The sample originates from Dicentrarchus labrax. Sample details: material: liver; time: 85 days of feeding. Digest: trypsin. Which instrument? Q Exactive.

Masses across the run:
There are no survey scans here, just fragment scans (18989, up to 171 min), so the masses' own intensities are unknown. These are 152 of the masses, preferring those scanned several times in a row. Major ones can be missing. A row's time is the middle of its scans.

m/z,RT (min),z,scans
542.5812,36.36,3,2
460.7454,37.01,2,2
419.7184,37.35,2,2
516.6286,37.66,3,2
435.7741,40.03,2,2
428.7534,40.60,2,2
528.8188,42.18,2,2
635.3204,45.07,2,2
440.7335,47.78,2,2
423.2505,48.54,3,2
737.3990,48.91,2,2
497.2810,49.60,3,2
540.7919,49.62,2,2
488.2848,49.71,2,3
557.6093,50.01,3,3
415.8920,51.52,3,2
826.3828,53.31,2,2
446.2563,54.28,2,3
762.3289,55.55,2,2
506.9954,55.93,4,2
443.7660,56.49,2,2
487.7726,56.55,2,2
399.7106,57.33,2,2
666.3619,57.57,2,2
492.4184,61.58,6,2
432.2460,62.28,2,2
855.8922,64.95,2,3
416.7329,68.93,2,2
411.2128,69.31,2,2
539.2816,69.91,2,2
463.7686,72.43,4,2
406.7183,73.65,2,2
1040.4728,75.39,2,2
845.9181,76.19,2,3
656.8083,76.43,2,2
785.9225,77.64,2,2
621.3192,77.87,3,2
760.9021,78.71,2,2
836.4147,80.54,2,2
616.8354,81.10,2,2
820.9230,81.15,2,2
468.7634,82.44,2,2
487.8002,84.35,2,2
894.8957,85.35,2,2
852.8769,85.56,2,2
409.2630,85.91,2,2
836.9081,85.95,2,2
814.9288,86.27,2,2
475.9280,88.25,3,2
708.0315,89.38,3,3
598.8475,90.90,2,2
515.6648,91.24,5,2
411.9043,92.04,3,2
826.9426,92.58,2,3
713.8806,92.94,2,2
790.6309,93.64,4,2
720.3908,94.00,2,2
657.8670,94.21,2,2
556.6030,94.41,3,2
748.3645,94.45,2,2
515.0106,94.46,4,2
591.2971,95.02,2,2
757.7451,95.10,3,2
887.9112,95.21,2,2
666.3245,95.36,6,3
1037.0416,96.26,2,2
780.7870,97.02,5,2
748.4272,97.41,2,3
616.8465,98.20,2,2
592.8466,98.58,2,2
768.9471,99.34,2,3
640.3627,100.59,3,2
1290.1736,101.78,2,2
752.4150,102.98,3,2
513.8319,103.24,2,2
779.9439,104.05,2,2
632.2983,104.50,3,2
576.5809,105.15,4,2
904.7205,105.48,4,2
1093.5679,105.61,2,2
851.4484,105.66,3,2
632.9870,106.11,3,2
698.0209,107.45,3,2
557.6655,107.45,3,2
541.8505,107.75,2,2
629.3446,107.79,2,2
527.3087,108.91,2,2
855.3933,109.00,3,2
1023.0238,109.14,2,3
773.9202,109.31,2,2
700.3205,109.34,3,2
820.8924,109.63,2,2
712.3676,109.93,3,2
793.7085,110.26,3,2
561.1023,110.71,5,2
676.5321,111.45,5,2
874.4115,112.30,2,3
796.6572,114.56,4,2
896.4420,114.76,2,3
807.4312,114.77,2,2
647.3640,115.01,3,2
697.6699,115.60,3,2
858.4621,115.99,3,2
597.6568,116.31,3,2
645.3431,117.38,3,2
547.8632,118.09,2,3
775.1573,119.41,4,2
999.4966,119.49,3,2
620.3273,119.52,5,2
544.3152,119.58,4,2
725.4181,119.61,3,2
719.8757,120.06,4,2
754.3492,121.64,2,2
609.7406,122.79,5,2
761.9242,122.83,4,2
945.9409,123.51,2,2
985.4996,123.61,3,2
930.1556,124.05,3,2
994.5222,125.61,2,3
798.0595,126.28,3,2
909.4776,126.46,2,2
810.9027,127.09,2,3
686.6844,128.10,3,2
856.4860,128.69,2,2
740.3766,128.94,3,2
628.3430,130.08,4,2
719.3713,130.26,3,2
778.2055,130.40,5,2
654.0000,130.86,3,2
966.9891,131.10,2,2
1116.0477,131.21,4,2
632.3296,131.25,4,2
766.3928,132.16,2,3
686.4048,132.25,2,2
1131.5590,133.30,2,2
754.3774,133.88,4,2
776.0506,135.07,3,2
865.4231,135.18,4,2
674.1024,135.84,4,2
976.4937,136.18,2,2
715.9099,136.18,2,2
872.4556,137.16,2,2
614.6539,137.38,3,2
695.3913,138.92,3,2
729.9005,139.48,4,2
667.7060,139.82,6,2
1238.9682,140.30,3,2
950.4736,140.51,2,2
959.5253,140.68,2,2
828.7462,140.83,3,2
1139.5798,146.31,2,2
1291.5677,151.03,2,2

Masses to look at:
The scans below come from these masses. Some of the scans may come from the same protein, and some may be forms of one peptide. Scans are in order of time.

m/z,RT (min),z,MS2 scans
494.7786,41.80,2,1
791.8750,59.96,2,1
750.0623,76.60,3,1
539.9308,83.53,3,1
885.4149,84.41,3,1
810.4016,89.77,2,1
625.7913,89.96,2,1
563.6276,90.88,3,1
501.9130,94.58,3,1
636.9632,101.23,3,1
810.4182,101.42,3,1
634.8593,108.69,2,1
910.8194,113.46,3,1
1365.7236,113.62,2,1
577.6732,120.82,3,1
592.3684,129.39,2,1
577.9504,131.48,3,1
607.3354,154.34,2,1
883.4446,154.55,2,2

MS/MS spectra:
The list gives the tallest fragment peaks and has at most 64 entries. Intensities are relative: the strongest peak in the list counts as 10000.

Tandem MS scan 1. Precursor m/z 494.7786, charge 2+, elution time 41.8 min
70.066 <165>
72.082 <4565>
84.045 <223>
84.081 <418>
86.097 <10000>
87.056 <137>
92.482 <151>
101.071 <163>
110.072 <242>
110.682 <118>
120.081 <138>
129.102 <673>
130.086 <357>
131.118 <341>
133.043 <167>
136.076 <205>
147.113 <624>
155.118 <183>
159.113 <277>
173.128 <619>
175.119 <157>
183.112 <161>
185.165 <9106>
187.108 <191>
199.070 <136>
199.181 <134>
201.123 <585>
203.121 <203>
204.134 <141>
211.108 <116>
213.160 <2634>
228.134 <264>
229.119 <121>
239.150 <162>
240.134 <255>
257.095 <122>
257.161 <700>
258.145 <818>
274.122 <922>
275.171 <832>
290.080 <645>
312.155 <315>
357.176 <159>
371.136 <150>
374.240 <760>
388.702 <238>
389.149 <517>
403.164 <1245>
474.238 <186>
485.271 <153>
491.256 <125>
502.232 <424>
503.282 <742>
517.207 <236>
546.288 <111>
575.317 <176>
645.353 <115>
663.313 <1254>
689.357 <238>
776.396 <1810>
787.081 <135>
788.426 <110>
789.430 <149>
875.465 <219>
Likeliest peptide: LVLC(cam)EVQK
Match confidence: very strong
Fragment matches:
70.066 <165> = ?
72.082 <4565> = imm. V
84.045 <223> = imm. E-H2O
84.081 <418> = imm. K-NH3
86.097 <10000> = imm. L/I
87.056 <137> = ?
92.482 <151> = ?
101.071 <163> = imm. Q
110.072 <242> = ?
110.682 <118> = ?
120.081 <138> = ?
129.102 <673> = y(1)-H2O
130.086 <357> = y(1)-NH3
131.118 <341> = ?
133.043 <167> = imm. C(cam)
136.076 <205> = ?
147.113 <624> = y(1)
155.118 <183> = ?
159.113 <277> = ?
173.128 <619> = ?
175.119 <157> = ?
183.112 <161> = ?
185.165 <9106> = a(2)
187.108 <191> = ?
199.070 <136> = ?
199.181 <134> = ?
201.123 <585> = internal EV-CO
203.121 <203> = ?
204.134 <141> = ?
211.108 <116> = internal EV-H2O
213.160 <2634> = b(2)
228.134 <264> = internal VQ
229.119 <121> = internal EV
239.150 <162> = ?
240.134 <255> = ?
257.095 <122> = ?
257.161 <700> = y(2)-H2O
258.145 <818> = y(2)-NH3
274.122 <922> = internal LC(cam)
275.171 <832> = y(2)
290.080 <645> = internal C(cam)E
312.155 <315> = ?
357.176 <159> = internal EVQ
371.136 <150> = internal C(cam)EV-H2O
374.240 <760> = y(3)
388.702 <238> = y(6)^2
389.149 <517> = internal C(cam)EV
403.164 <1245> = internal LC(cam)E
474.238 <186> = ?
485.271 <153> = y(4)-H2O
491.256 <125> = ?
502.232 <424> = internal VLC(cam)E
503.282 <742> = y(4)
517.207 <236> = internal C(cam)EVQ
546.288 <111> = ?
575.317 <176> = ?
645.353 <115> = ?
663.313 <1254> = y(5)
689.357 <238> = ?
776.396 <1810> = y(6)
787.081 <135> = ?
788.426 <110> = ?
789.430 <149> = ?
875.465 <219> = y(7)

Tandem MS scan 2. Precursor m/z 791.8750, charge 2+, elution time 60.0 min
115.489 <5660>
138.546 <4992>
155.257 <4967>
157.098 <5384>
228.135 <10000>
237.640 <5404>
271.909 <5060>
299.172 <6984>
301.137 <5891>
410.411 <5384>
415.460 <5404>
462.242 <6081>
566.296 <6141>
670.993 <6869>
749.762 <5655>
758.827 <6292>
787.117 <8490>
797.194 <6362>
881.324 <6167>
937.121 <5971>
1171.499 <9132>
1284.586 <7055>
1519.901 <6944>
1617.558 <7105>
Likeliest peptide: GVAAITMDEEYQQK
Match confidence: strong
Fragment matches:
115.489 <5660> = ?
138.546 <4992> = ?
155.257 <4967> = ?
157.098 <5384> = b(2)
228.135 <10000> = b(3)
237.640 <5404> = ?
271.909 <5060> = ?
299.172 <6984> = b(4)
301.137 <5891> = ?
410.411 <5384> = ?
415.460 <5404> = ?
462.242 <6081> = ?
566.296 <6141> = y(4)
670.993 <6869> = ?
749.762 <5655> = ?
758.827 <6292> = ?
787.117 <8490> = ?
797.194 <6362> = ?
881.324 <6167> = ?
937.121 <5971> = ?
1171.499 <9132> = y(9)
1284.586 <7055> = y(10)
1519.901 <6944> = ?
1617.558 <7105> = ?

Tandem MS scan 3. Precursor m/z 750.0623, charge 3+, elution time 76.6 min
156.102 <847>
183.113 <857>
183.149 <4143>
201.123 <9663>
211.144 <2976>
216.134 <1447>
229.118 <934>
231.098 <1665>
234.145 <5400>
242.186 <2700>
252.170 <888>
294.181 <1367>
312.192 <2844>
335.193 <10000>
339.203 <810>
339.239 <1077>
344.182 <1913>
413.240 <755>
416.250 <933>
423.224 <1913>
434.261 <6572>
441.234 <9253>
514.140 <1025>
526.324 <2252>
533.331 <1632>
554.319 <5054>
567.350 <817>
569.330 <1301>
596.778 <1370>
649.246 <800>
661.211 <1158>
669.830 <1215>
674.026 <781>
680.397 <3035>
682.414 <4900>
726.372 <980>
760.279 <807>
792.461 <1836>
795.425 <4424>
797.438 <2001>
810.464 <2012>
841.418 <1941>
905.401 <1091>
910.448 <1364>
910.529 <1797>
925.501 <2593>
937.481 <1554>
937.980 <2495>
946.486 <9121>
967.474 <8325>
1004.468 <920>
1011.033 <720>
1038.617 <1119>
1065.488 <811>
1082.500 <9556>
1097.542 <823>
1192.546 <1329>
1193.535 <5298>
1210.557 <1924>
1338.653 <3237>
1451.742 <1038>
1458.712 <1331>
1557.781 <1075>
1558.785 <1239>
Likeliest peptide: unassigned

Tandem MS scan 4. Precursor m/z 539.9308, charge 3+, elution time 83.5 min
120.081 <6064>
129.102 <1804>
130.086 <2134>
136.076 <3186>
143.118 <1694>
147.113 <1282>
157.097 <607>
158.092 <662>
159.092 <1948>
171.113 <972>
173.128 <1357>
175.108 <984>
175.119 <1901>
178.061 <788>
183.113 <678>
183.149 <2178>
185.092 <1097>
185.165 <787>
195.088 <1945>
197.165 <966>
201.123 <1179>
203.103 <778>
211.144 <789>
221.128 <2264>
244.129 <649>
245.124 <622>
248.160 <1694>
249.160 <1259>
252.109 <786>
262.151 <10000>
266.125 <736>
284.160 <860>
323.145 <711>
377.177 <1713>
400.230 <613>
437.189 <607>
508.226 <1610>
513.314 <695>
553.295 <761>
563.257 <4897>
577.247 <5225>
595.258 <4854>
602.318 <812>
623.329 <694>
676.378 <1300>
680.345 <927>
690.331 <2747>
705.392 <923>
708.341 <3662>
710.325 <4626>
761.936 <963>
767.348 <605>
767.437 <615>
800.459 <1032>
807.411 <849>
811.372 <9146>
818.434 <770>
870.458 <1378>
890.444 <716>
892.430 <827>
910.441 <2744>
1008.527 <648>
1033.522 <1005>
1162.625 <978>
Likeliest peptide: GHGAGGASIVTFWDSR
Match confidence: very strong
Fragment matches:
120.081 <6064> = imm. F
129.102 <1804> = ?
130.086 <2134> = ?
136.076 <3186> = ?
143.118 <1694> = ?
147.113 <1282> = ?
157.097 <607> = ?
158.092 <662> = y(1)-NH3
159.092 <1948> = imm. W
171.113 <972> = ?
173.128 <1357> = internal SI-CO
175.108 <984> = ?
175.119 <1901> = y(1)
178.061 <788> = ?
183.113 <678> = internal SI-H2O
183.149 <2178> = ?
185.092 <1097> = ?
185.165 <787> = ?
195.088 <1945> = b(2)
197.165 <966> = ?
201.123 <1179> = internal SI
203.103 <778> = ?
211.144 <789> = ?
221.128 <2264> = ?
244.129 <649> = ?
245.124 <622> = y(2)-NH3
248.160 <1694> = ?
249.160 <1259> = ?
252.109 <786> = b(3)
262.151 <10000> = y(2)
266.125 <736> = internal HGA
284.160 <860> = ?
323.145 <711> = b(4)
377.177 <1713> = y(3)
400.230 <613> = ?
437.189 <607> = b(6)
508.226 <1610> = b(7)
513.314 <695> = ?
553.295 <761> = ?
563.257 <4897> = y(4)
577.247 <5225> = b(8)-H2O
595.258 <4854> = b(8)
602.318 <812> = ?
623.329 <694> = ?
676.378 <1300> = ?
680.345 <927> = a(9)
690.331 <2747> = b(9)-H2O
705.392 <923> = ?
708.341 <3662> = b(9)
710.325 <4626> = y(5)
761.936 <963> = ?
767.348 <605> = ?
767.437 <615> = ?
800.459 <1032> = ?
807.411 <849> = b(10)
811.372 <9146> = y(6)
818.434 <770> = ?
870.458 <1378> = ?
890.444 <716> = b(11)-H2O
892.430 <827> = y(7)-H2O
910.441 <2744> = y(7)
1008.527 <648> = ?
1033.522 <1005> = ?
1162.625 <978> = ?

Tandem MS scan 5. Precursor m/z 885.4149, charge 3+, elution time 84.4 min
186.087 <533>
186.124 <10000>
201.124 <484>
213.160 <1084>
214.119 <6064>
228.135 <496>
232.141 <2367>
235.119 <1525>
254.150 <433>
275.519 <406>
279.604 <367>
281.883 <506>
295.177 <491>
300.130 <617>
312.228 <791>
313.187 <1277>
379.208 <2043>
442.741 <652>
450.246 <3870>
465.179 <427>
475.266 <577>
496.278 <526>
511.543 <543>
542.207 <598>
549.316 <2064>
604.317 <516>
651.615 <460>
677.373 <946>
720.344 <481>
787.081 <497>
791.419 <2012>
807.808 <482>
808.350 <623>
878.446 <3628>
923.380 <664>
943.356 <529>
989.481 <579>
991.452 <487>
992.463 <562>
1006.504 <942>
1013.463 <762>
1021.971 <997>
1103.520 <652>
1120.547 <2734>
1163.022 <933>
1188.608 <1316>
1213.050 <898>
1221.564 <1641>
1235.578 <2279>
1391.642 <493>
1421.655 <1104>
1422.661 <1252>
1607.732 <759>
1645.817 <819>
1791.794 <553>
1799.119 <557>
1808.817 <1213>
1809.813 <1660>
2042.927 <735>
Likeliest peptide: NVVNGQPHSNWWDNQSNQVAFGR
Match confidence: very strong
Fragment matches:
186.087 <533> = internal GQ
186.124 <10000> = a(2)
201.124 <484> = ?
213.160 <1084> = ?
214.119 <6064> = b(2)
228.135 <496> = internal QV
232.141 <2367> = y(2)
235.119 <1525> = internal PH
254.150 <433> = ?
275.519 <406> = ?
279.604 <367> = ?
281.883 <506> = ?
295.177 <491> = b(3)-H2O
300.130 <617> = internal NGQ
312.228 <791> = ?
313.187 <1277> = b(3)
379.208 <2043> = y(3)
442.741 <652> = ?
450.246 <3870> = y(4)
465.179 <427> = ?
475.266 <577> = ?
496.278 <526> = ?
511.543 <543> = ?
542.207 <598> = ?
549.316 <2064> = y(5)
604.317 <516> = ?
651.615 <460> = ?
677.373 <946> = y(6)
720.344 <481> = ?
787.081 <497> = ?
791.419 <2012> = y(7)
807.808 <482> = ?
808.350 <623> = internal PHSNWW
878.446 <3628> = y(8)
923.380 <664> = ?
943.356 <529> = ?
989.481 <579> = y(9)-NH3
991.452 <487> = ?
992.463 <562> = ?
1006.504 <942> = y(9)
1013.463 <762> = y(17)-NH3^2
1021.971 <997> = y(17)^2
1103.520 <652> = y(10)-NH3
1120.547 <2734> = y(10)
1163.022 <933> = y(20)-NH3^2
1188.608 <1316> = ?
1213.050 <898> = ?
1221.564 <1641> = ?
1235.578 <2279> = y(11)
1391.642 <493> = ?
1421.655 <1104> = y(12)
1422.661 <1252> = y(12) M+1
1607.732 <759> = y(13)
1645.817 <819> = ?
1791.794 <553> = y(15)-NH3
1799.119 <557> = ?
1808.817 <1213> = y(15)
1809.813 <1660> = y(15) M+1
2042.927 <735> = y(17)

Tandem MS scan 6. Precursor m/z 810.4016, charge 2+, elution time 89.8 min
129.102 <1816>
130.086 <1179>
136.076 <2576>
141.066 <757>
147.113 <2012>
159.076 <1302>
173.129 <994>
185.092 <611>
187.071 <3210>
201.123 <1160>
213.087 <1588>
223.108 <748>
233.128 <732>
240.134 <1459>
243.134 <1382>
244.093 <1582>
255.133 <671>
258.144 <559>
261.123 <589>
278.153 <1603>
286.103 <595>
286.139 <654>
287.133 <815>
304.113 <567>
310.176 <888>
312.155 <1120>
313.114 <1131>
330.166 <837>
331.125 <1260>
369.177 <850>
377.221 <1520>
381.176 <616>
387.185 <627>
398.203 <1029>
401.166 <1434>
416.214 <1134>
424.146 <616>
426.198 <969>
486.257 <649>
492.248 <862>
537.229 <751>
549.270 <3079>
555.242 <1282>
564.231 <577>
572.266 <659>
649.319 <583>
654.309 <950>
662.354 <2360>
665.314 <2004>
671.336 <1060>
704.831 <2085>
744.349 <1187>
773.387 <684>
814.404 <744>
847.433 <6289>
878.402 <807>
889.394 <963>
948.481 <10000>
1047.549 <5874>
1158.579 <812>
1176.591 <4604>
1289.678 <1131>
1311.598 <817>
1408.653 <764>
Likeliest peptide: GEGSLEVTGQLGDVMK
Match confidence: very strong
Fragment matches:
129.102 <1816> = y(1)-H2O
130.086 <1179> = y(1)-NH3
136.076 <2576> = ?
141.066 <757> = ?
147.113 <2012> = y(1)
159.076 <1302> = a(2)
173.129 <994> = internal SL-CO
185.092 <611> = ?
187.071 <3210> = b(2)
201.123 <1160> = internal SL
213.087 <1588> = ?
223.108 <748> = ?
233.128 <732> = ?
240.134 <1459> = internal GSL-H2O
243.134 <1382> = internal LE
244.093 <1582> = b(3)
255.133 <671> = ?
258.144 <559> = internal GSL
261.123 <589> = y(2)-NH3
278.153 <1603> = y(2)
286.103 <595> = ?
286.139 <654> = internal LGD
287.133 <815> = internal TGQ
304.113 <567> = ?
310.176 <888> = ?
312.155 <1120> = internal SLE-H2O
313.114 <1131> = b(4)-H2O
330.166 <837> = internal SLE
331.125 <1260> = b(4)
369.177 <850> = ?
377.221 <1520> = y(3)
381.176 <616> = ?
387.185 <627> = internal EGSL
398.203 <1029> = ?
401.166 <1434> = ?
416.214 <1134> = ?
424.146 <616> = ?
426.198 <969> = b(5)-H2O
486.257 <649> = ?
492.248 <862> = y(4)
537.229 <751> = ?
549.270 <3079> = y(5)
555.242 <1282> = b(6)-H2O
564.231 <577> = ?
572.266 <659> = ?
649.319 <583> = ?
654.309 <950> = b(7)-H2O
662.354 <2360> = y(6)
665.314 <2004> = ?
671.336 <1060> = ?
704.831 <2085> = ?
744.349 <1187> = ?
773.387 <684> = y(7)-NH3
814.404 <744> = ?
847.433 <6289> = y(8)
878.402 <807> = ?
889.394 <963> = ?
948.481 <10000> = y(9)
1047.549 <5874> = y(10)
1158.579 <812> = y(11)-H2O
1176.591 <4604> = y(11)
1289.678 <1131> = y(12)
1311.598 <817> = ?
1408.653 <764> = ?

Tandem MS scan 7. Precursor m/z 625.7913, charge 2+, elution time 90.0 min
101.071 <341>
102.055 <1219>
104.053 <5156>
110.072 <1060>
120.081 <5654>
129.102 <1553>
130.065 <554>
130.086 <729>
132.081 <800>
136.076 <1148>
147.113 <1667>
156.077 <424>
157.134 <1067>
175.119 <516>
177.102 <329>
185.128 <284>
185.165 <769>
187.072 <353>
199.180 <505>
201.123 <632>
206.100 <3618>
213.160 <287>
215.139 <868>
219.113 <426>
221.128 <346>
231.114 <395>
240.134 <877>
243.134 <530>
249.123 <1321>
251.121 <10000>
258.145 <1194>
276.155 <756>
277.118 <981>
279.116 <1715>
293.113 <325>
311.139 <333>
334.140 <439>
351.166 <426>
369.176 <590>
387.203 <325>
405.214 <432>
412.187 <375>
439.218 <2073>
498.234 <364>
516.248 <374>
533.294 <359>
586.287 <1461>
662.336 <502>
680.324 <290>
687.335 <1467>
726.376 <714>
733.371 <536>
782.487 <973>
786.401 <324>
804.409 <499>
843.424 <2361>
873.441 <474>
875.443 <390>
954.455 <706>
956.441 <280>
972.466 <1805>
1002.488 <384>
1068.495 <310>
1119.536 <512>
Likeliest peptide: ATTAEDESAVEK
Match confidence: weak
Fragment matches:
101.071 <341> = ?
102.055 <1219> = imm. E
104.053 <5156> = ?
110.072 <1060> = ?
120.081 <5654> = ?
129.102 <1553> = y(1)-H2O
130.065 <554> = ?
130.086 <729> = y(1)-NH3
132.081 <800> = ?
136.076 <1148> = ?
147.113 <1667> = y(1)
156.077 <424> = ?
157.134 <1067> = ?
175.119 <516> = ?
177.102 <329> = ?
185.128 <284> = ?
185.165 <769> = ?
187.072 <353> = ?
199.180 <505> = ?
201.123 <632> = ?
206.100 <3618> = ?
213.160 <287> = ?
215.139 <868> = ?
219.113 <426> = ?
221.128 <346> = ?
231.114 <395> = ?
240.134 <877> = ?
243.134 <530> = ?
249.123 <1321> = ?
251.121 <10000> = ?
258.145 <1194> = y(2)-H2O
276.155 <756> = y(2)
277.118 <981> = ?
279.116 <1715> = ?
293.113 <325> = ?
311.139 <333> = ?
334.140 <439> = ?
351.166 <426> = ?
369.176 <590> = ?
387.203 <325> = ?
405.214 <432> = ?
412.187 <375> = ?
439.218 <2073> = ?
498.234 <364> = ?
516.248 <374> = ?
533.294 <359> = y(5)
586.287 <1461> = ?
662.336 <502> = y(6)
680.324 <290> = ?
687.335 <1467> = ?
726.376 <714> = ?
733.371 <536> = ?
782.487 <973> = ?
786.401 <324> = ?
804.409 <499> = ?
843.424 <2361> = ?
873.441 <474> = ?
875.443 <390> = ?
954.455 <706> = ?
956.441 <280> = ?
972.466 <1805> = ?
1002.488 <384> = ?
1068.495 <310> = ?
1119.536 <512> = ?

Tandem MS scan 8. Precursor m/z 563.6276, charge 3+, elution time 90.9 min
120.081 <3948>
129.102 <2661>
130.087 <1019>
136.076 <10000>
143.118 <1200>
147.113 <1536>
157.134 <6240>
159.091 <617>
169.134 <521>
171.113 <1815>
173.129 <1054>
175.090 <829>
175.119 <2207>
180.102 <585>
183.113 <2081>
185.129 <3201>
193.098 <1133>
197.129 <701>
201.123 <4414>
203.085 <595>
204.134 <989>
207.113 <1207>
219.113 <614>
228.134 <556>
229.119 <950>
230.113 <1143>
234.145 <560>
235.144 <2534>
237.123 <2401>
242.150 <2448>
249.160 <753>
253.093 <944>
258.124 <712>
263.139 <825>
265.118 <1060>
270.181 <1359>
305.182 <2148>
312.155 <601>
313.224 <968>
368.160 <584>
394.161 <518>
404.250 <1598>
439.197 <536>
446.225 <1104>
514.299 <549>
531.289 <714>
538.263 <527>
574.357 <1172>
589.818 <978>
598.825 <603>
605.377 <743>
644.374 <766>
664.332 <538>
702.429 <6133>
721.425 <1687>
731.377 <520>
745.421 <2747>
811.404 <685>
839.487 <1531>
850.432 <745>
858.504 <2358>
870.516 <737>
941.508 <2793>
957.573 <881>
Likeliest peptide: EVTYELDHPGFIIR
Match confidence: strong
Fragment matches:
120.081 <3948> = imm. F
129.102 <2661> = ?
130.087 <1019> = ?
136.076 <10000> = imm. Y
143.118 <1200> = ?
147.113 <1536> = ?
157.134 <6240> = ?
159.091 <617> = ?
169.134 <521> = ?
171.113 <1815> = ?
173.129 <1054> = ?
175.090 <829> = ?
175.119 <2207> = y(1)
180.102 <585> = ?
183.113 <2081> = ?
185.129 <3201> = ?
193.098 <1133> = ?
197.129 <701> = ?
201.123 <4414> = a(2)
203.085 <595> = ?
204.134 <989> = ?
207.113 <1207> = ?
219.113 <614> = ?
228.134 <556> = ?
229.119 <950> = b(2)
230.113 <1143> = ?
234.145 <560> = ?
235.144 <2534> = ?
237.123 <2401> = ?
242.150 <2448> = ?
249.160 <753> = ?
253.093 <944> = ?
258.124 <712> = ?
263.139 <825> = ?
265.118 <1060> = ?
270.181 <1359> = ?
305.182 <2148> = ?
312.155 <601> = b(3)-H2O
313.224 <968> = ?
368.160 <584> = ?
394.161 <518> = internal TYE
404.250 <1598> = ?
439.197 <536> = ?
446.225 <1104> = ?
514.299 <549> = ?
531.289 <714> = ?
538.263 <527> = ?
574.357 <1172> = ?
589.818 <978> = y(10)-H2O^2
598.825 <603> = y(10)^2
605.377 <743> = y(5)
644.374 <766> = ?
664.332 <538> = ?
702.429 <6133> = y(6)
721.425 <1687> = ?
731.377 <520> = ?
745.421 <2747> = ?
811.404 <685> = ?
839.487 <1531> = y(7)
850.432 <745> = ?
858.504 <2358> = ?
870.516 <737> = ?
941.508 <2793> = ?
957.573 <881> = ?

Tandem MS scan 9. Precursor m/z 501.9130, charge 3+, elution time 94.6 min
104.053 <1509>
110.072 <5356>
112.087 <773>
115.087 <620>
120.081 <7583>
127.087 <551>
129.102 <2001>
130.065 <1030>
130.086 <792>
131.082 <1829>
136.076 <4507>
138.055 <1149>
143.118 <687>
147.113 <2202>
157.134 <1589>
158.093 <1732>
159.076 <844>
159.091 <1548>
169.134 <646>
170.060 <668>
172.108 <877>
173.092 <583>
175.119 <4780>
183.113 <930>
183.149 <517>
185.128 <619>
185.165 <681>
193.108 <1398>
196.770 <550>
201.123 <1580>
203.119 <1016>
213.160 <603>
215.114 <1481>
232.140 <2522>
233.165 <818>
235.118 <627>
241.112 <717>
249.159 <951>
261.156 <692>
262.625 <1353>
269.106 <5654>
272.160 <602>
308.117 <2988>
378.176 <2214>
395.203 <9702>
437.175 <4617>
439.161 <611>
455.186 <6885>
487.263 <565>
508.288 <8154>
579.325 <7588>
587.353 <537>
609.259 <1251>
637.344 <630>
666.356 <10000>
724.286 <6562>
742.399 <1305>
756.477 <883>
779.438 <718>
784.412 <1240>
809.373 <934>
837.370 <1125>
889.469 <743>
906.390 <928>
Likeliest peptide: HMWPGDLSAIYGR picked at isotope +1
Match confidence: very strong
Fragment matches:
104.053 <1509> = imm. M
110.072 <5356> = imm. H
112.087 <773> = imm. R-NH3
115.087 <620> = ?
120.081 <7583> = ?
127.087 <551> = ?
129.102 <2001> = ?
130.065 <1030> = ?
130.086 <792> = ?
131.082 <1829> = internal SA-CO
136.076 <4507> = imm. Y
138.055 <1149> = ?
143.118 <687> = ?
147.113 <2202> = ?
157.134 <1589> = internal AI-CO
158.093 <1732> = y(1)-NH3
159.076 <844> = internal SA
159.091 <1548> = imm. W
169.134 <646> = ?
170.060 <668> = ?
172.108 <877> = ?
173.092 <583> = ?
175.119 <4780> = y(1)
183.113 <930> = internal LS-H2O
183.149 <517> = ?
185.128 <619> = internal AI
185.165 <681> = ?
193.108 <1398> = ?
196.770 <550> = ?
201.123 <1580> = internal LS
203.119 <1016> = ?
213.160 <603> = ?
215.114 <1481> = y(2)-NH3
232.140 <2522> = y(2)
233.165 <818> = ?
235.118 <627> = ?
241.112 <717> = a(2)
249.159 <951> = ?
261.156 <692> = ?
262.625 <1353> = ?
269.106 <5654> = b(2)
272.160 <602> = internal LSA
308.117 <2988> = ?
378.176 <2214> = y(3)-NH3
395.203 <9702> = y(3)
437.175 <4617> = b(3)-H2O
439.161 <611> = ?
455.186 <6885> = b(3)
487.263 <565> = ?
508.288 <8154> = y(4)
579.325 <7588> = y(5)
587.353 <537> = ?
609.259 <1251> = b(5)
637.344 <630> = ?
666.356 <10000> = y(6)
724.286 <6562> = b(6)
742.399 <1305> = ?
756.477 <883> = ?
779.438 <718> = y(7)
784.412 <1240> = ?
809.373 <934> = a(7)
837.370 <1125> = b(7)
889.469 <743> = ?
906.390 <928> = b(8)-H2O

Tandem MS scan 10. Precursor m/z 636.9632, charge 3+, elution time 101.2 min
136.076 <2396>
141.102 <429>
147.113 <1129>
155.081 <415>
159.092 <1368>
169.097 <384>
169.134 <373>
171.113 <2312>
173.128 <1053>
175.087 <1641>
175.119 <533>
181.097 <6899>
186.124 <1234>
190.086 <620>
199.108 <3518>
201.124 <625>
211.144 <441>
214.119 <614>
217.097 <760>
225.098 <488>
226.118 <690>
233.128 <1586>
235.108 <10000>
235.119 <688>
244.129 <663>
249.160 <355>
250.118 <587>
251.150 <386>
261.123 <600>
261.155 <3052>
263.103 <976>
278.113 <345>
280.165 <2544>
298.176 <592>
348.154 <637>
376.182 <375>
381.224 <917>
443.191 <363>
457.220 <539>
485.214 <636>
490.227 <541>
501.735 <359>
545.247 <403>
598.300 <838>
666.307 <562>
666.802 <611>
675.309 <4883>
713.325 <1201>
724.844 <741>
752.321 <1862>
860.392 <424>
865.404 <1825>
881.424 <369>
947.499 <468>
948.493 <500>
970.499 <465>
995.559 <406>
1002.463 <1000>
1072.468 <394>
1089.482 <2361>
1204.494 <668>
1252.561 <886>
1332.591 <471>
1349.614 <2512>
Likeliest peptide: DFPTVPYSHLDFNDNK
Match confidence: very strong
Fragment matches:
136.076 <2396> = imm. Y
141.102 <429> = ?
147.113 <1129> = y(1)
155.081 <415> = ?
159.092 <1368> = ?
169.097 <384> = ?
169.134 <373> = ?
171.113 <2312> = internal PT-CO
173.128 <1053> = internal TV-CO
175.087 <1641> = ?
175.119 <533> = ?
181.097 <6899> = internal PT-H2O
186.124 <1234> = ?
190.086 <620> = ?
199.108 <3518> = internal PT
201.124 <625> = internal TV
211.144 <441> = ?
214.119 <614> = ?
217.097 <760> = ?
225.098 <488> = internal SH
226.118 <690> = ?
233.128 <1586> = internal PY-CO
235.108 <10000> = a(2)
235.119 <688> = ?
244.129 <663> = y(2)-NH3
249.160 <355> = ?
250.118 <587> = ?
251.150 <386> = internal HL
261.123 <600> = internal PY
261.155 <3052> = y(2)
263.103 <976> = b(2)
278.113 <345> = ?
280.165 <2544> = internal PTV-H2O
298.176 <592> = internal PTV
348.154 <637> = internal PYS
376.182 <375> = y(3)
381.224 <917> = ?
443.191 <363> = b(4)-H2O
457.220 <539> = ?
485.214 <636> = internal PYSH
490.227 <541> = y(4)
501.735 <359> = y(8)^2
545.247 <403> = y(9)^2
598.300 <838> = internal PYSHL
666.307 <562> = y(11)-H2O^2
666.802 <611> = y(11)-NH3^2
675.309 <4883> = y(11)^2
713.325 <1201> = internal PYSHLD
724.844 <741> = y(12)^2
752.321 <1862> = y(6)
860.392 <424> = ?
865.404 <1825> = y(7)
881.424 <369> = ?
947.499 <468> = ?
948.493 <500> = ?
970.499 <465> = ?
995.559 <406> = ?
1002.463 <1000> = y(8)
1072.468 <394> = y(9)-NH3
1089.482 <2361> = ?
1204.494 <668> = ?
1252.561 <886> = y(10)
1332.591 <471> = y(11)-NH3
1349.614 <2512> = y(11)

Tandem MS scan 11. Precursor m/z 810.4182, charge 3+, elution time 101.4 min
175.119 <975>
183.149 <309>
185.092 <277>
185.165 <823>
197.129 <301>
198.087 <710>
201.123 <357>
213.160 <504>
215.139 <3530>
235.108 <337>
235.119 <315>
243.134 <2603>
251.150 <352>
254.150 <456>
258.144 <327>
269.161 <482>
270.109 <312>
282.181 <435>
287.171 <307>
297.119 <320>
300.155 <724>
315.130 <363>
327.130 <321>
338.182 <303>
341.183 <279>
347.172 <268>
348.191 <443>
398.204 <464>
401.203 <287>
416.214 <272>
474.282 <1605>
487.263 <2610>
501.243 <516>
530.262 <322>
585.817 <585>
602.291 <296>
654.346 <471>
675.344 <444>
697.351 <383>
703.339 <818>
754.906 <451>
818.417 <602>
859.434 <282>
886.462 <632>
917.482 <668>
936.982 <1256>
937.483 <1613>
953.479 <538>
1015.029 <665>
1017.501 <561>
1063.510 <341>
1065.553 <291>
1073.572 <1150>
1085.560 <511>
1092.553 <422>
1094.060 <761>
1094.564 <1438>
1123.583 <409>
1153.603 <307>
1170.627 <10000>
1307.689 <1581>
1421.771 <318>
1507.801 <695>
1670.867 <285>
Likeliest peptide: LEGTGVTTYSLHPGVVQTDLWR
Match confidence: very strong
Fragment matches:
175.119 <975> = y(1)
183.149 <309> = ?
185.092 <277> = ?
185.165 <823> = ?
197.129 <301> = ?
198.087 <710> = ?
201.123 <357> = internal VT
213.160 <504> = ?
215.139 <3530> = a(2)
235.108 <337> = ?
235.119 <315> = internal HP
243.134 <2603> = b(2)
251.150 <352> = internal LH
254.150 <456> = internal PGV
258.144 <327> = internal TGV
269.161 <482> = ?
270.109 <312> = ?
282.181 <435> = ?
287.171 <307> = ?
297.119 <320> = ?
300.155 <724> = b(3)
315.130 <363> = ?
327.130 <321> = ?
338.182 <303> = internal SLH
341.183 <279> = ?
347.172 <268> = ?
348.191 <443> = ?
398.204 <464> = ?
401.203 <287> = b(4)
416.214 <272> = ?
474.282 <1605> = y(3)
487.263 <2610> = ?
501.243 <516> = internal YSLH
530.262 <322> = ?
585.817 <585> = y(10)^2
602.291 <296> = ?
654.346 <471> = y(11)^2
675.344 <444> = ?
697.351 <383> = ?
703.339 <818> = ?
754.906 <451> = ?
818.417 <602> = y(6)
859.434 <282> = ?
886.462 <632> = y(15)^2
917.482 <668> = y(7)
936.982 <1256> = y(16)^2
937.483 <1613> = y(16)^2 M+1
953.479 <538> = ?
1015.029 <665> = y(18)^2
1017.501 <561> = ?
1063.510 <341> = ?
1065.553 <291> = y(19)^2
1073.572 <1150> = y(9)
1085.560 <511> = ?
1092.553 <422> = ?
1094.060 <761> = y(20)^2
1094.564 <1438> = y(20)^2 M+1
1123.583 <409> = ?
1153.603 <307> = y(10)-NH3
1170.627 <10000> = y(10)
1307.689 <1581> = y(11)
1421.771 <318> = ?
1507.801 <695> = y(13)
1670.867 <285> = y(14)
Probably mixed in: VLSVC(cam)SSNKPAIVEAGGMQALGLHLTDPSQR/4 at m/z 809.67, with b(2) 213.16, y(4) 487.26, y(5) 602.29, y(6) 703.34, y(8) 953.48, y(10) 1123.58

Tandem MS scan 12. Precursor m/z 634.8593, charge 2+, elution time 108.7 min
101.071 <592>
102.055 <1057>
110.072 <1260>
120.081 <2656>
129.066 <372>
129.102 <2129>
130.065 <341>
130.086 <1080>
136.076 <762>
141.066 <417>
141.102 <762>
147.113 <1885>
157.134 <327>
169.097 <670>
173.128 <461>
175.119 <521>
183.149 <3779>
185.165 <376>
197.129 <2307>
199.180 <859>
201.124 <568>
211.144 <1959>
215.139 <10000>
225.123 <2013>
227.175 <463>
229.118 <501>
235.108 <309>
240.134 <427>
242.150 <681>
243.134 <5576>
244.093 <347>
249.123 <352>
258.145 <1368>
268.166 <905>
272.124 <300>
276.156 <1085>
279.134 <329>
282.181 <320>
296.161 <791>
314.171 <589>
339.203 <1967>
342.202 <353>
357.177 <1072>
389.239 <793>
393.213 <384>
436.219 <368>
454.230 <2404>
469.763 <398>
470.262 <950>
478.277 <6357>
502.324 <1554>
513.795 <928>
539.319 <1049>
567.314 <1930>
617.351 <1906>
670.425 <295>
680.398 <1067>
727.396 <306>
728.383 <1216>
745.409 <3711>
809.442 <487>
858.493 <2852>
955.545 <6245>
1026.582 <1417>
Likeliest peptide: ELAPLQDLIEK
Match confidence: very strong
Fragment matches:
101.071 <592> = imm. Q
102.055 <1057> = a(1)
110.072 <1260> = ?
120.081 <2656> = ?
129.066 <372> = ?
129.102 <2129> = y(1)-H2O
130.065 <341> = ?
130.086 <1080> = y(1)-NH3
136.076 <762> = ?
141.066 <417> = ?
141.102 <762> = internal AP-CO
147.113 <1885> = y(1)
157.134 <327> = ?
169.097 <670> = internal AP
173.128 <461> = ?
175.119 <521> = ?
183.149 <3779> = internal PL-CO
185.165 <376> = ?
197.129 <2307> = ?
199.180 <859> = internal LI-CO
201.124 <568> = internal DL-CO
211.144 <1959> = internal PL
215.139 <10000> = a(2)
225.123 <2013> = b(2)-H2O
227.175 <463> = internal LI
229.118 <501> = internal DL
235.108 <309> = ?
240.134 <427> = ?
242.150 <681> = internal LQ
243.134 <5576> = b(2)
244.093 <347> = internal QD
249.123 <352> = ?
258.145 <1368> = y(2)-H2O
268.166 <905> = ?
272.124 <300> = ?
276.156 <1085> = y(2)
279.134 <329> = ?
282.181 <320> = internal LAP
296.161 <791> = b(3)-H2O
314.171 <589> = b(3)
339.203 <1967> = internal PLQ
342.202 <353> = internal DLI
357.177 <1072> = internal LQD
389.239 <793> = y(3)
393.213 <384> = b(4)-H2O
436.219 <368> = ?
454.230 <2404> = internal PLQD
469.763 <398> = y(8)-NH3^2
470.262 <950> = internal LQDL
478.277 <6357> = y(8)^2
502.324 <1554> = y(4)
513.795 <928> = y(9)^2
539.319 <1049> = ?
567.314 <1930> = internal PLQDL
617.351 <1906> = y(5)
670.425 <295> = ?
680.398 <1067> = internal PLQDLI
727.396 <306> = y(6)-H2O
728.383 <1216> = y(6)-NH3
745.409 <3711> = y(6)
809.442 <487> = ?
858.493 <2852> = y(7)
955.545 <6245> = y(8)
1026.582 <1417> = y(9)

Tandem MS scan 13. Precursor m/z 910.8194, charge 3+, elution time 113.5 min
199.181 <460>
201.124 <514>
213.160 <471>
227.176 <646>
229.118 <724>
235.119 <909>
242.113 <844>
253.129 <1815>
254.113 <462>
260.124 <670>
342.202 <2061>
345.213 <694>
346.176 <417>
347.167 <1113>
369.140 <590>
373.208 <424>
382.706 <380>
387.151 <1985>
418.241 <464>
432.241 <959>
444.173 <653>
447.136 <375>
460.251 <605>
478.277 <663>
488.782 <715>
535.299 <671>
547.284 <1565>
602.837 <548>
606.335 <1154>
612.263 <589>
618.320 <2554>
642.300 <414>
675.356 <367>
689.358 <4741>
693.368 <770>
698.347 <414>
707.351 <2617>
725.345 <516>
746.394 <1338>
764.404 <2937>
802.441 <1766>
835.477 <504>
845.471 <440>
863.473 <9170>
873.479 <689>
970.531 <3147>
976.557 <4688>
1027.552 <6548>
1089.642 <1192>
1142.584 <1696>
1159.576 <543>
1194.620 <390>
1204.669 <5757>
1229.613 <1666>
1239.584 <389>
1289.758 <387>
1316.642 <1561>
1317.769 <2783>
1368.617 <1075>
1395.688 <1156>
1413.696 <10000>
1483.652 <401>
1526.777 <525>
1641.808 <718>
Likeliest peptide: LVQHGASAVILDLPSSDGPALAASLGDR
Match confidence: very strong
Fragment matches:
199.181 <460> = internal IL-CO
201.124 <514> = internal SL
213.160 <471> = b(2)
227.176 <646> = internal IL
229.118 <724> = internal LD
235.119 <909> = ?
242.113 <844> = ?
253.129 <1815> = ?
254.113 <462> = ?
260.124 <670> = ?
342.202 <2061> = internal ILD
345.213 <694> = ?
346.176 <417> = ?
347.167 <1113> = y(3)
369.140 <590> = ?
373.208 <424> = ?
382.706 <380> = b(8)^2
387.151 <1985> = internal PSSD
418.241 <464> = ?
432.241 <959> = b(9)^2
444.173 <653> = internal PSSDG
447.136 <375> = ?
460.251 <605> = y(4)
478.277 <663> = b(4)
488.782 <715> = b(10)^2
535.299 <671> = b(5)
547.284 <1565> = y(5)
602.837 <548> = b(12)^2
606.335 <1154> = b(6)
612.263 <589> = ?
618.320 <2554> = y(6)
642.300 <414> = ?
675.356 <367> = b(7)-H2O
689.358 <4741> = y(7)
693.368 <770> = b(7)
698.347 <414> = y(15)-H2O^2
707.351 <2617> = y(15)^2
725.345 <516> = ?
746.394 <1338> = b(8)-H2O
764.404 <2937> = b(8)
802.441 <1766> = y(8)
835.477 <504> = a(9)
845.471 <440> = b(9)-H2O
863.473 <9170> = b(9)
873.479 <689> = y(9)
970.531 <3147> = y(10)
976.557 <4688> = b(10)
1027.552 <6548> = y(11)
1089.642 <1192> = b(11)
1142.584 <1696> = y(12)
1159.576 <543> = ?
1194.620 <390> = ?
1204.669 <5757> = b(12)
1229.613 <1666> = y(13)
1239.584 <389> = ?
1289.758 <387> = ?
1316.642 <1561> = y(14)
1317.769 <2783> = ?
1368.617 <1075> = ?
1395.688 <1156> = y(15)-H2O
1413.696 <10000> = y(15)
1483.652 <401> = ?
1526.777 <525> = y(16)
1641.808 <718> = y(17)

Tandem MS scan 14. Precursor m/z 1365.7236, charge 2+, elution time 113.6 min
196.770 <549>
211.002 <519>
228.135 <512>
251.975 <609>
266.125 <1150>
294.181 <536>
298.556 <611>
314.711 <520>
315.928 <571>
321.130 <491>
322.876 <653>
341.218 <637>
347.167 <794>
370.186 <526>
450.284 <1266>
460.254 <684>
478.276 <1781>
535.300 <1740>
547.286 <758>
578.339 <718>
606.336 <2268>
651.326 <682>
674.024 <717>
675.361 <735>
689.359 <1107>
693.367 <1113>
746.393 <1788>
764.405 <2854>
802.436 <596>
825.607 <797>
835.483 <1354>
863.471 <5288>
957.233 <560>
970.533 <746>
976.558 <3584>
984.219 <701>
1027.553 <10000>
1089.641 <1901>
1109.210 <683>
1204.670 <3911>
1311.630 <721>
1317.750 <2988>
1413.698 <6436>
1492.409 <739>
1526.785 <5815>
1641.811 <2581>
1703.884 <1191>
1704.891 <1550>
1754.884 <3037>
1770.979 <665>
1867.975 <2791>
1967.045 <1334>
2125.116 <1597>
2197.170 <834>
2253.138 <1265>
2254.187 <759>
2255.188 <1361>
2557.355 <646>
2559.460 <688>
Same neutral mass as scan 13, in a different charge state and at about the same time. The peaks in common include that scan's y(5), y(7), y(8), y(10), y(11), y(15), y(16) and y(17).
Likeliest peptide: LVQHGASAVILDLPSSDGPALAASLGDR
Match confidence: very strong
Fragment matches:
196.770 <549> = ?
211.002 <519> = ?
228.135 <512> = internal VQ
251.975 <609> = ?
266.125 <1150> = internal QH
294.181 <536> = ?
298.556 <611> = ?
314.711 <520> = ?
315.928 <571> = ?
321.130 <491> = ?
322.876 <653> = ?
341.218 <637> = b(3)
347.167 <794> = y(3)
370.186 <526> = ?
450.284 <1266> = a(4)
460.254 <684> = y(4)
478.276 <1781> = b(4)
535.300 <1740> = b(5)
547.286 <758> = y(5)
578.339 <718> = a(6)
606.336 <2268> = b(6)
651.326 <682> = ?
674.024 <717> = ?
675.361 <735> = b(7)-H2O
689.359 <1107> = y(7)
693.367 <1113> = b(7)
746.393 <1788> = b(8)-H2O
764.405 <2854> = b(8)
802.436 <596> = y(8)
825.607 <797> = ?
835.483 <1354> = a(9)
863.471 <5288> = b(9)
957.233 <560> = ?
970.533 <746> = y(10)
976.558 <3584> = b(10)
984.219 <701> = ?
1027.553 <10000> = y(11)
1089.641 <1901> = b(11)
1109.210 <683> = ?
1204.670 <3911> = b(12)
1311.630 <721> = ?
1317.750 <2988> = b(13)
1413.698 <6436> = y(15)
1492.409 <739> = ?
1526.785 <5815> = y(16)
1641.811 <2581> = y(17)
1703.884 <1191> = b(17)
1704.891 <1550> = b(17) M+1
1754.884 <3037> = y(18)
1770.979 <665> = ?
1867.975 <2791> = y(19)
1967.045 <1334> = y(20)
2125.116 <1597> = y(22)
2197.170 <834> = ?
2253.138 <1265> = ?
2254.187 <759> = b(24)-NH3
2255.188 <1361> = b(24)-NH3 M+1
2557.355 <646> = ?
2559.460 <688> = ?

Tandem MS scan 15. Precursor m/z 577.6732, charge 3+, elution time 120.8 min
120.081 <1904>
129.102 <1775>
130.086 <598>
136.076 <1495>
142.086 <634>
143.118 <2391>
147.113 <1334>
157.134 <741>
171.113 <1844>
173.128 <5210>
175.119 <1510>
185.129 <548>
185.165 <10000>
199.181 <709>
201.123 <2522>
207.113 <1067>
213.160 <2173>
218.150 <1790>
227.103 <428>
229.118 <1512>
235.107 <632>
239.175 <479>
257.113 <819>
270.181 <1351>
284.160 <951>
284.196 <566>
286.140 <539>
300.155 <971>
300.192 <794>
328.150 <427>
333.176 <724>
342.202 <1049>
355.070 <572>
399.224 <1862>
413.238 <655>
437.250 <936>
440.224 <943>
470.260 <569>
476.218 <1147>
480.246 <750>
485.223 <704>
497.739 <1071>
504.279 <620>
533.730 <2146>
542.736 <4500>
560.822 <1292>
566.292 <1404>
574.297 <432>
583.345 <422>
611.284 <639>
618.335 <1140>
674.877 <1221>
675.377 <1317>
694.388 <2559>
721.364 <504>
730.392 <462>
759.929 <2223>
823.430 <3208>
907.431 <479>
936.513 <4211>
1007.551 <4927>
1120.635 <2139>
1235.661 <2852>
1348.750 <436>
Likeliest peptide: LVGLLDLALEKEYVR
Match confidence: very strong
Fragment matches:
120.081 <1904> = ?
129.102 <1775> = ?
130.086 <598> = ?
136.076 <1495> = imm. Y
142.086 <634> = ?
143.118 <2391> = internal GL-CO
147.113 <1334> = ?
157.134 <741> = internal LA-CO
171.113 <1844> = internal GL
173.128 <5210> = ?
175.119 <1510> = y(1)
185.129 <548> = internal LA
185.165 <10000> = a(2)
199.181 <709> = ?
201.123 <2522> = internal LD-CO
207.113 <1067> = ?
213.160 <2173> = b(2)
218.150 <1790> = ?
227.103 <428> = ?
229.118 <1512> = internal LD
235.107 <632> = ?
239.175 <479> = ?
257.113 <819> = ?
270.181 <1351> = b(3)
284.160 <951> = ?
284.196 <566> = internal GLL
286.140 <539> = ?
300.155 <971> = internal DLA
300.192 <794> = ?
328.150 <427> = ?
333.176 <724> = ?
342.202 <1049> = internal LLD
355.070 <572> = ?
399.224 <1862> = internal GLLD
413.238 <655> = internal LDLA
437.250 <936> = y(3)
440.224 <943> = ?
470.260 <569> = ?
476.218 <1147> = ?
480.246 <750> = ?
485.223 <704> = ?
497.739 <1071> = ?
504.279 <620> = y(8)^2
533.730 <2146> = ?
542.736 <4500> = ?
560.822 <1292> = y(9)^2
566.292 <1404> = y(4)
574.297 <432> = ?
583.345 <422> = ?
611.284 <639> = ?
618.335 <1140> = y(10)^2
674.877 <1221> = y(11)^2
675.377 <1317> = y(11)^2 M+1
694.388 <2559> = y(5)
721.364 <504> = ?
730.392 <462> = ?
759.929 <2223> = y(13)^2
823.430 <3208> = y(6)
907.431 <479> = ?
936.513 <4211> = y(7)
1007.551 <4927> = y(8)
1120.635 <2139> = y(9)
1235.661 <2852> = y(10)
1348.750 <436> = y(11)

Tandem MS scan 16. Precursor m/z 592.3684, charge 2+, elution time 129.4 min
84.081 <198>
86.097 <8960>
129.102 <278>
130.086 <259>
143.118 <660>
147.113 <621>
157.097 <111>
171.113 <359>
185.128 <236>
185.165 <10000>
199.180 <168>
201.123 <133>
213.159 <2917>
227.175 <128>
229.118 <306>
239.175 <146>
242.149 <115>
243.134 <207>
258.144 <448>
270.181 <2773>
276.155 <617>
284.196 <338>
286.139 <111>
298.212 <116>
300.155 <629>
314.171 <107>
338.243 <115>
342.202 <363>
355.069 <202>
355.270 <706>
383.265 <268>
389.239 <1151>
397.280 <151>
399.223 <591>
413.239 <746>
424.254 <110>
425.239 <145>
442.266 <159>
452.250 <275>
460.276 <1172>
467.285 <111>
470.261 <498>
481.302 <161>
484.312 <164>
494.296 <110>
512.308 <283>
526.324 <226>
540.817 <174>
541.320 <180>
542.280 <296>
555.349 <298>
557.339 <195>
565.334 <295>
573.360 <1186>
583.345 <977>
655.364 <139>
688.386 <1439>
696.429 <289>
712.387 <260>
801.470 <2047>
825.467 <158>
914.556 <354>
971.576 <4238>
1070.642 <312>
Relative to scan 15, the neutral mass is about 547.28 Da lighter. Shared peaks include scan 15's b(2) and b(3). Shifted by that mass: that scan's y(5) to 147.11 (y(1) here), y(6) to 276.16 (y(2) here), y(7) to 389.24 (y(3) here), y(8) to 460.28 (y(4) here), y(9) to 573.36 (y(5) here).
Likeliest peptide: LVGLLDLALEK
Match confidence: very strong
Fragment matches:
84.081 <198> = imm. K-NH3
86.097 <8960> = imm. L/I
129.102 <278> = y(1)-H2O
130.086 <259> = y(1)-NH3
143.118 <660> = internal GL-CO
147.113 <621> = y(1)
157.097 <111> = internal VG
171.113 <359> = internal GL
185.128 <236> = internal LA
185.165 <10000> = a(2)
199.180 <168> = internal LL-CO
201.123 <133> = internal LD-CO
213.159 <2917> = b(2)
227.175 <128> = internal LL
229.118 <306> = internal LD
239.175 <146> = ?
242.149 <115> = ?
243.134 <207> = internal LE
258.144 <448> = y(2)-H2O
270.181 <2773> = b(3)
276.155 <617> = y(2)
284.196 <338> = internal GLL
286.139 <111> = ?
298.212 <116> = internal LAL
300.155 <629> = internal DLA
314.171 <107> = internal ALE
338.243 <115> = ?
342.202 <363> = internal LLD
355.069 <202> = ?
355.270 <706> = a(4)
383.265 <268> = b(4)
389.239 <1151> = y(3)
397.280 <151> = ?
399.223 <591> = internal GLLD
413.239 <746> = internal LDLA
424.254 <110> = ?
425.239 <145> = ?
442.266 <159> = y(4)-H2O
452.250 <275> = ?
460.276 <1172> = y(4)
467.285 <111> = ?
470.261 <498> = ?
481.302 <161> = ?
484.312 <164> = ?
494.296 <110> = ?
512.308 <283> = ?
526.324 <226> = ?
540.817 <174> = ?
541.320 <180> = ?
542.280 <296> = ?
555.349 <298> = y(5)-H2O
557.339 <195> = ?
565.334 <295> = ?
573.360 <1186> = y(5)
583.345 <977> = ?
655.364 <139> = ?
688.386 <1439> = y(6)
696.429 <289> = ?
712.387 <260> = ?
801.470 <2047> = y(7)
825.467 <158> = ?
914.556 <354> = y(8)
971.576 <4238> = y(9)
1070.642 <312> = y(10)

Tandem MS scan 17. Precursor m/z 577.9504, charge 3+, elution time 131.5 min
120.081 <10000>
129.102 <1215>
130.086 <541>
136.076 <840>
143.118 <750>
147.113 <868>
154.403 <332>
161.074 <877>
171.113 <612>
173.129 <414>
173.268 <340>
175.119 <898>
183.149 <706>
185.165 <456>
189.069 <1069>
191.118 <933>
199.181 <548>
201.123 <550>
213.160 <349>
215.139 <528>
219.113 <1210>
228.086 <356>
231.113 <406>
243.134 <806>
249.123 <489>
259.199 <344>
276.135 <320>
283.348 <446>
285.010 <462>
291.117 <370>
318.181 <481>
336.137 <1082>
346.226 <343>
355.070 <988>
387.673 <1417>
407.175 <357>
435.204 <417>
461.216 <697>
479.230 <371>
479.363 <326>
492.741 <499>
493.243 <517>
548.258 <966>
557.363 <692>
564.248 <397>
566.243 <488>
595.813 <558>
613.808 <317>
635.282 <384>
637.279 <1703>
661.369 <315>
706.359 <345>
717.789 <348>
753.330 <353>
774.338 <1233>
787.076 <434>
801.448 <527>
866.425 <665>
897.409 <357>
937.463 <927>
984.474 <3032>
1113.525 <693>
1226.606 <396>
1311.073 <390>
Likeliest peptide: no reliable match

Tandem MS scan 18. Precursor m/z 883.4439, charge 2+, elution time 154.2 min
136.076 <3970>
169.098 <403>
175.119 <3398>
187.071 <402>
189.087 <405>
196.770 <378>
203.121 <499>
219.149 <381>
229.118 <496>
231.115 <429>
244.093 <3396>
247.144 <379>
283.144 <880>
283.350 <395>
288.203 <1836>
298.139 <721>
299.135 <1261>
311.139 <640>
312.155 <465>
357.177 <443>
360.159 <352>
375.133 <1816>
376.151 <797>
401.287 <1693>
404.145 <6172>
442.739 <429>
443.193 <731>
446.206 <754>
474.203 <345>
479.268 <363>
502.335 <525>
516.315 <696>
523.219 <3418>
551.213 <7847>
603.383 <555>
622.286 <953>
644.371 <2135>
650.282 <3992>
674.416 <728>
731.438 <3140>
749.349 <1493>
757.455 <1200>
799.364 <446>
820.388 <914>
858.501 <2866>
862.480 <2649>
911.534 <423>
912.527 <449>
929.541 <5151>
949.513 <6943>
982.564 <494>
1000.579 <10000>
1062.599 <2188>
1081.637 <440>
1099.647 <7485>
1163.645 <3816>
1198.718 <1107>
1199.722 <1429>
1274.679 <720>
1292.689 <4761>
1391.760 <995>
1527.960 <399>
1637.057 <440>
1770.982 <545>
Likeliest peptide: no peptide assigned

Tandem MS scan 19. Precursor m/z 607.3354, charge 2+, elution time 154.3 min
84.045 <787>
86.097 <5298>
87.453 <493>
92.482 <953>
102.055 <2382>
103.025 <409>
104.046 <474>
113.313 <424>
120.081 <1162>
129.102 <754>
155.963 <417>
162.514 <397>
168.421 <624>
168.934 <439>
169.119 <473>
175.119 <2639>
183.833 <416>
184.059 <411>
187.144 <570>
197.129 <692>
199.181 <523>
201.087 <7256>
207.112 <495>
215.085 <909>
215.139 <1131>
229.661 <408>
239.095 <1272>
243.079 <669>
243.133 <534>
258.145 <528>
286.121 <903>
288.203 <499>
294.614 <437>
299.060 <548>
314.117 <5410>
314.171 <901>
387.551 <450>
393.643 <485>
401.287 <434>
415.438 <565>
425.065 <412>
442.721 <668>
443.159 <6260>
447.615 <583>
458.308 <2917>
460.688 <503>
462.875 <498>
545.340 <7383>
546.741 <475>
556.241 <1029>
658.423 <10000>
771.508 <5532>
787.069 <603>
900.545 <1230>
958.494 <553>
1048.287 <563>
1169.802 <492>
Likeliest peptide: C(pyrocam)VAEIISGLIR
Match confidence: moderate
Fragment matches:
84.045 <787> = imm. E-H2O
86.097 <5298> = imm. L/I
87.453 <493> = ?
92.482 <953> = ?
102.055 <2382> = imm. E
103.025 <409> = ?
104.046 <474> = ?
113.313 <424> = ?
120.081 <1162> = ?
129.102 <754> = ?
155.963 <417> = ?
162.514 <397> = ?
168.421 <624> = ?
168.934 <439> = ?
169.119 <473> = ?
175.119 <2639> = y(1)
183.833 <416> = ?
184.059 <411> = ?
187.144 <570> = ?
197.129 <692> = ?
199.181 <523> = ?
201.087 <7256> = internal AE
207.112 <495> = ?
215.085 <909> = a(2)
215.139 <1131> = internal EI-CO
229.661 <408> = ?
239.095 <1272> = ?
243.079 <669> = b(2)
243.133 <534> = internal EI
258.145 <528> = internal ISG
286.121 <903> = a(3)
288.203 <499> = y(2)
294.614 <437> = ?
299.060 <548> = ?
314.117 <5410> = b(3)
314.171 <901> = internal AEI
387.551 <450> = ?
393.643 <485> = ?
401.287 <434> = y(3)
415.438 <565> = ?
425.065 <412> = ?
442.721 <668> = ?
443.159 <6260> = b(4)
447.615 <583> = ?
458.308 <2917> = y(4)
460.688 <503> = ?
462.875 <498> = ?
545.340 <7383> = y(5)
546.741 <475> = ?
556.241 <1029> = b(5)
658.423 <10000> = y(6)
771.508 <5532> = y(7)
787.069 <603> = ?
900.545 <1230> = y(8)
958.494 <553> = ?
1048.287 <563> = ?
1169.802 <492> = ?

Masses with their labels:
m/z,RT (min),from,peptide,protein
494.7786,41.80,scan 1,LVLC(cam)EVQK,glula
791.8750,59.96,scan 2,GVAAITMDEEYQQK,vps13a
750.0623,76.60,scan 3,unlabelled,-
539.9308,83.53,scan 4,GHGAGGASIVTFWDSR,amy2a
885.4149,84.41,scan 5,NVVNGQPHSNWWDNQSNQVAFGR,amy2a
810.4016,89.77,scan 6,GEGSLEVTGQLGDVMK,LONP1
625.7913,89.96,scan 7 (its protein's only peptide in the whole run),ATTAEDESAVEK (uncertain),"Uncharacterized protein (A0A8C4ECJ4), if the peptide is right (rests on one peptide)"
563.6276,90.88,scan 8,EVTYELDHPGFIIR,CCR4-NOT transcription complex subunit 1 (A0A8C4HJV9)
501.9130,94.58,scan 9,HMWPGDLSAIYGR picked at isotope +1,amy2a
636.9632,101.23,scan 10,DFPTVPYSHLDFNDNK,amy2a
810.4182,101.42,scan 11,LEGTGVTTYSLHPGVVQTDLWR,RDH12
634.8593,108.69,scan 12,ELAPLQDLIEK,mob1a
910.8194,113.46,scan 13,LVQHGASAVILDLPSSDGPALAASLGDR,3-hydroxyacyl-CoA dehydrogenase type-2 (A0A8P4GI44)
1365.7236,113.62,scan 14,LVQHGASAVILDLPSSDGPALAASLGDR,3-hydroxyacyl-CoA dehydrogenase type-2 (A0A8P4GI44)
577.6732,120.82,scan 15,LVGLLDLALEKEYVR,amy2a
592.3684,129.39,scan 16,LVGLLDLALEK,amy2a
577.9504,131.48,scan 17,unlabelled,-
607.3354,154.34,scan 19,C(pyrocam)VAEIISGLIR (uncertain),"psme4a, if the peptide is right"
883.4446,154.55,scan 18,unlabelled,-

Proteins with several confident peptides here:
- Scans 4, 5, 9, 10, 15 and 16: 6 peptides of Alpha-amylase (amy2a, A0A8P4GQM6). These scans cover residues 146-161, 183-197, 222-234, 325-340 and 421-443 of its 518 residues.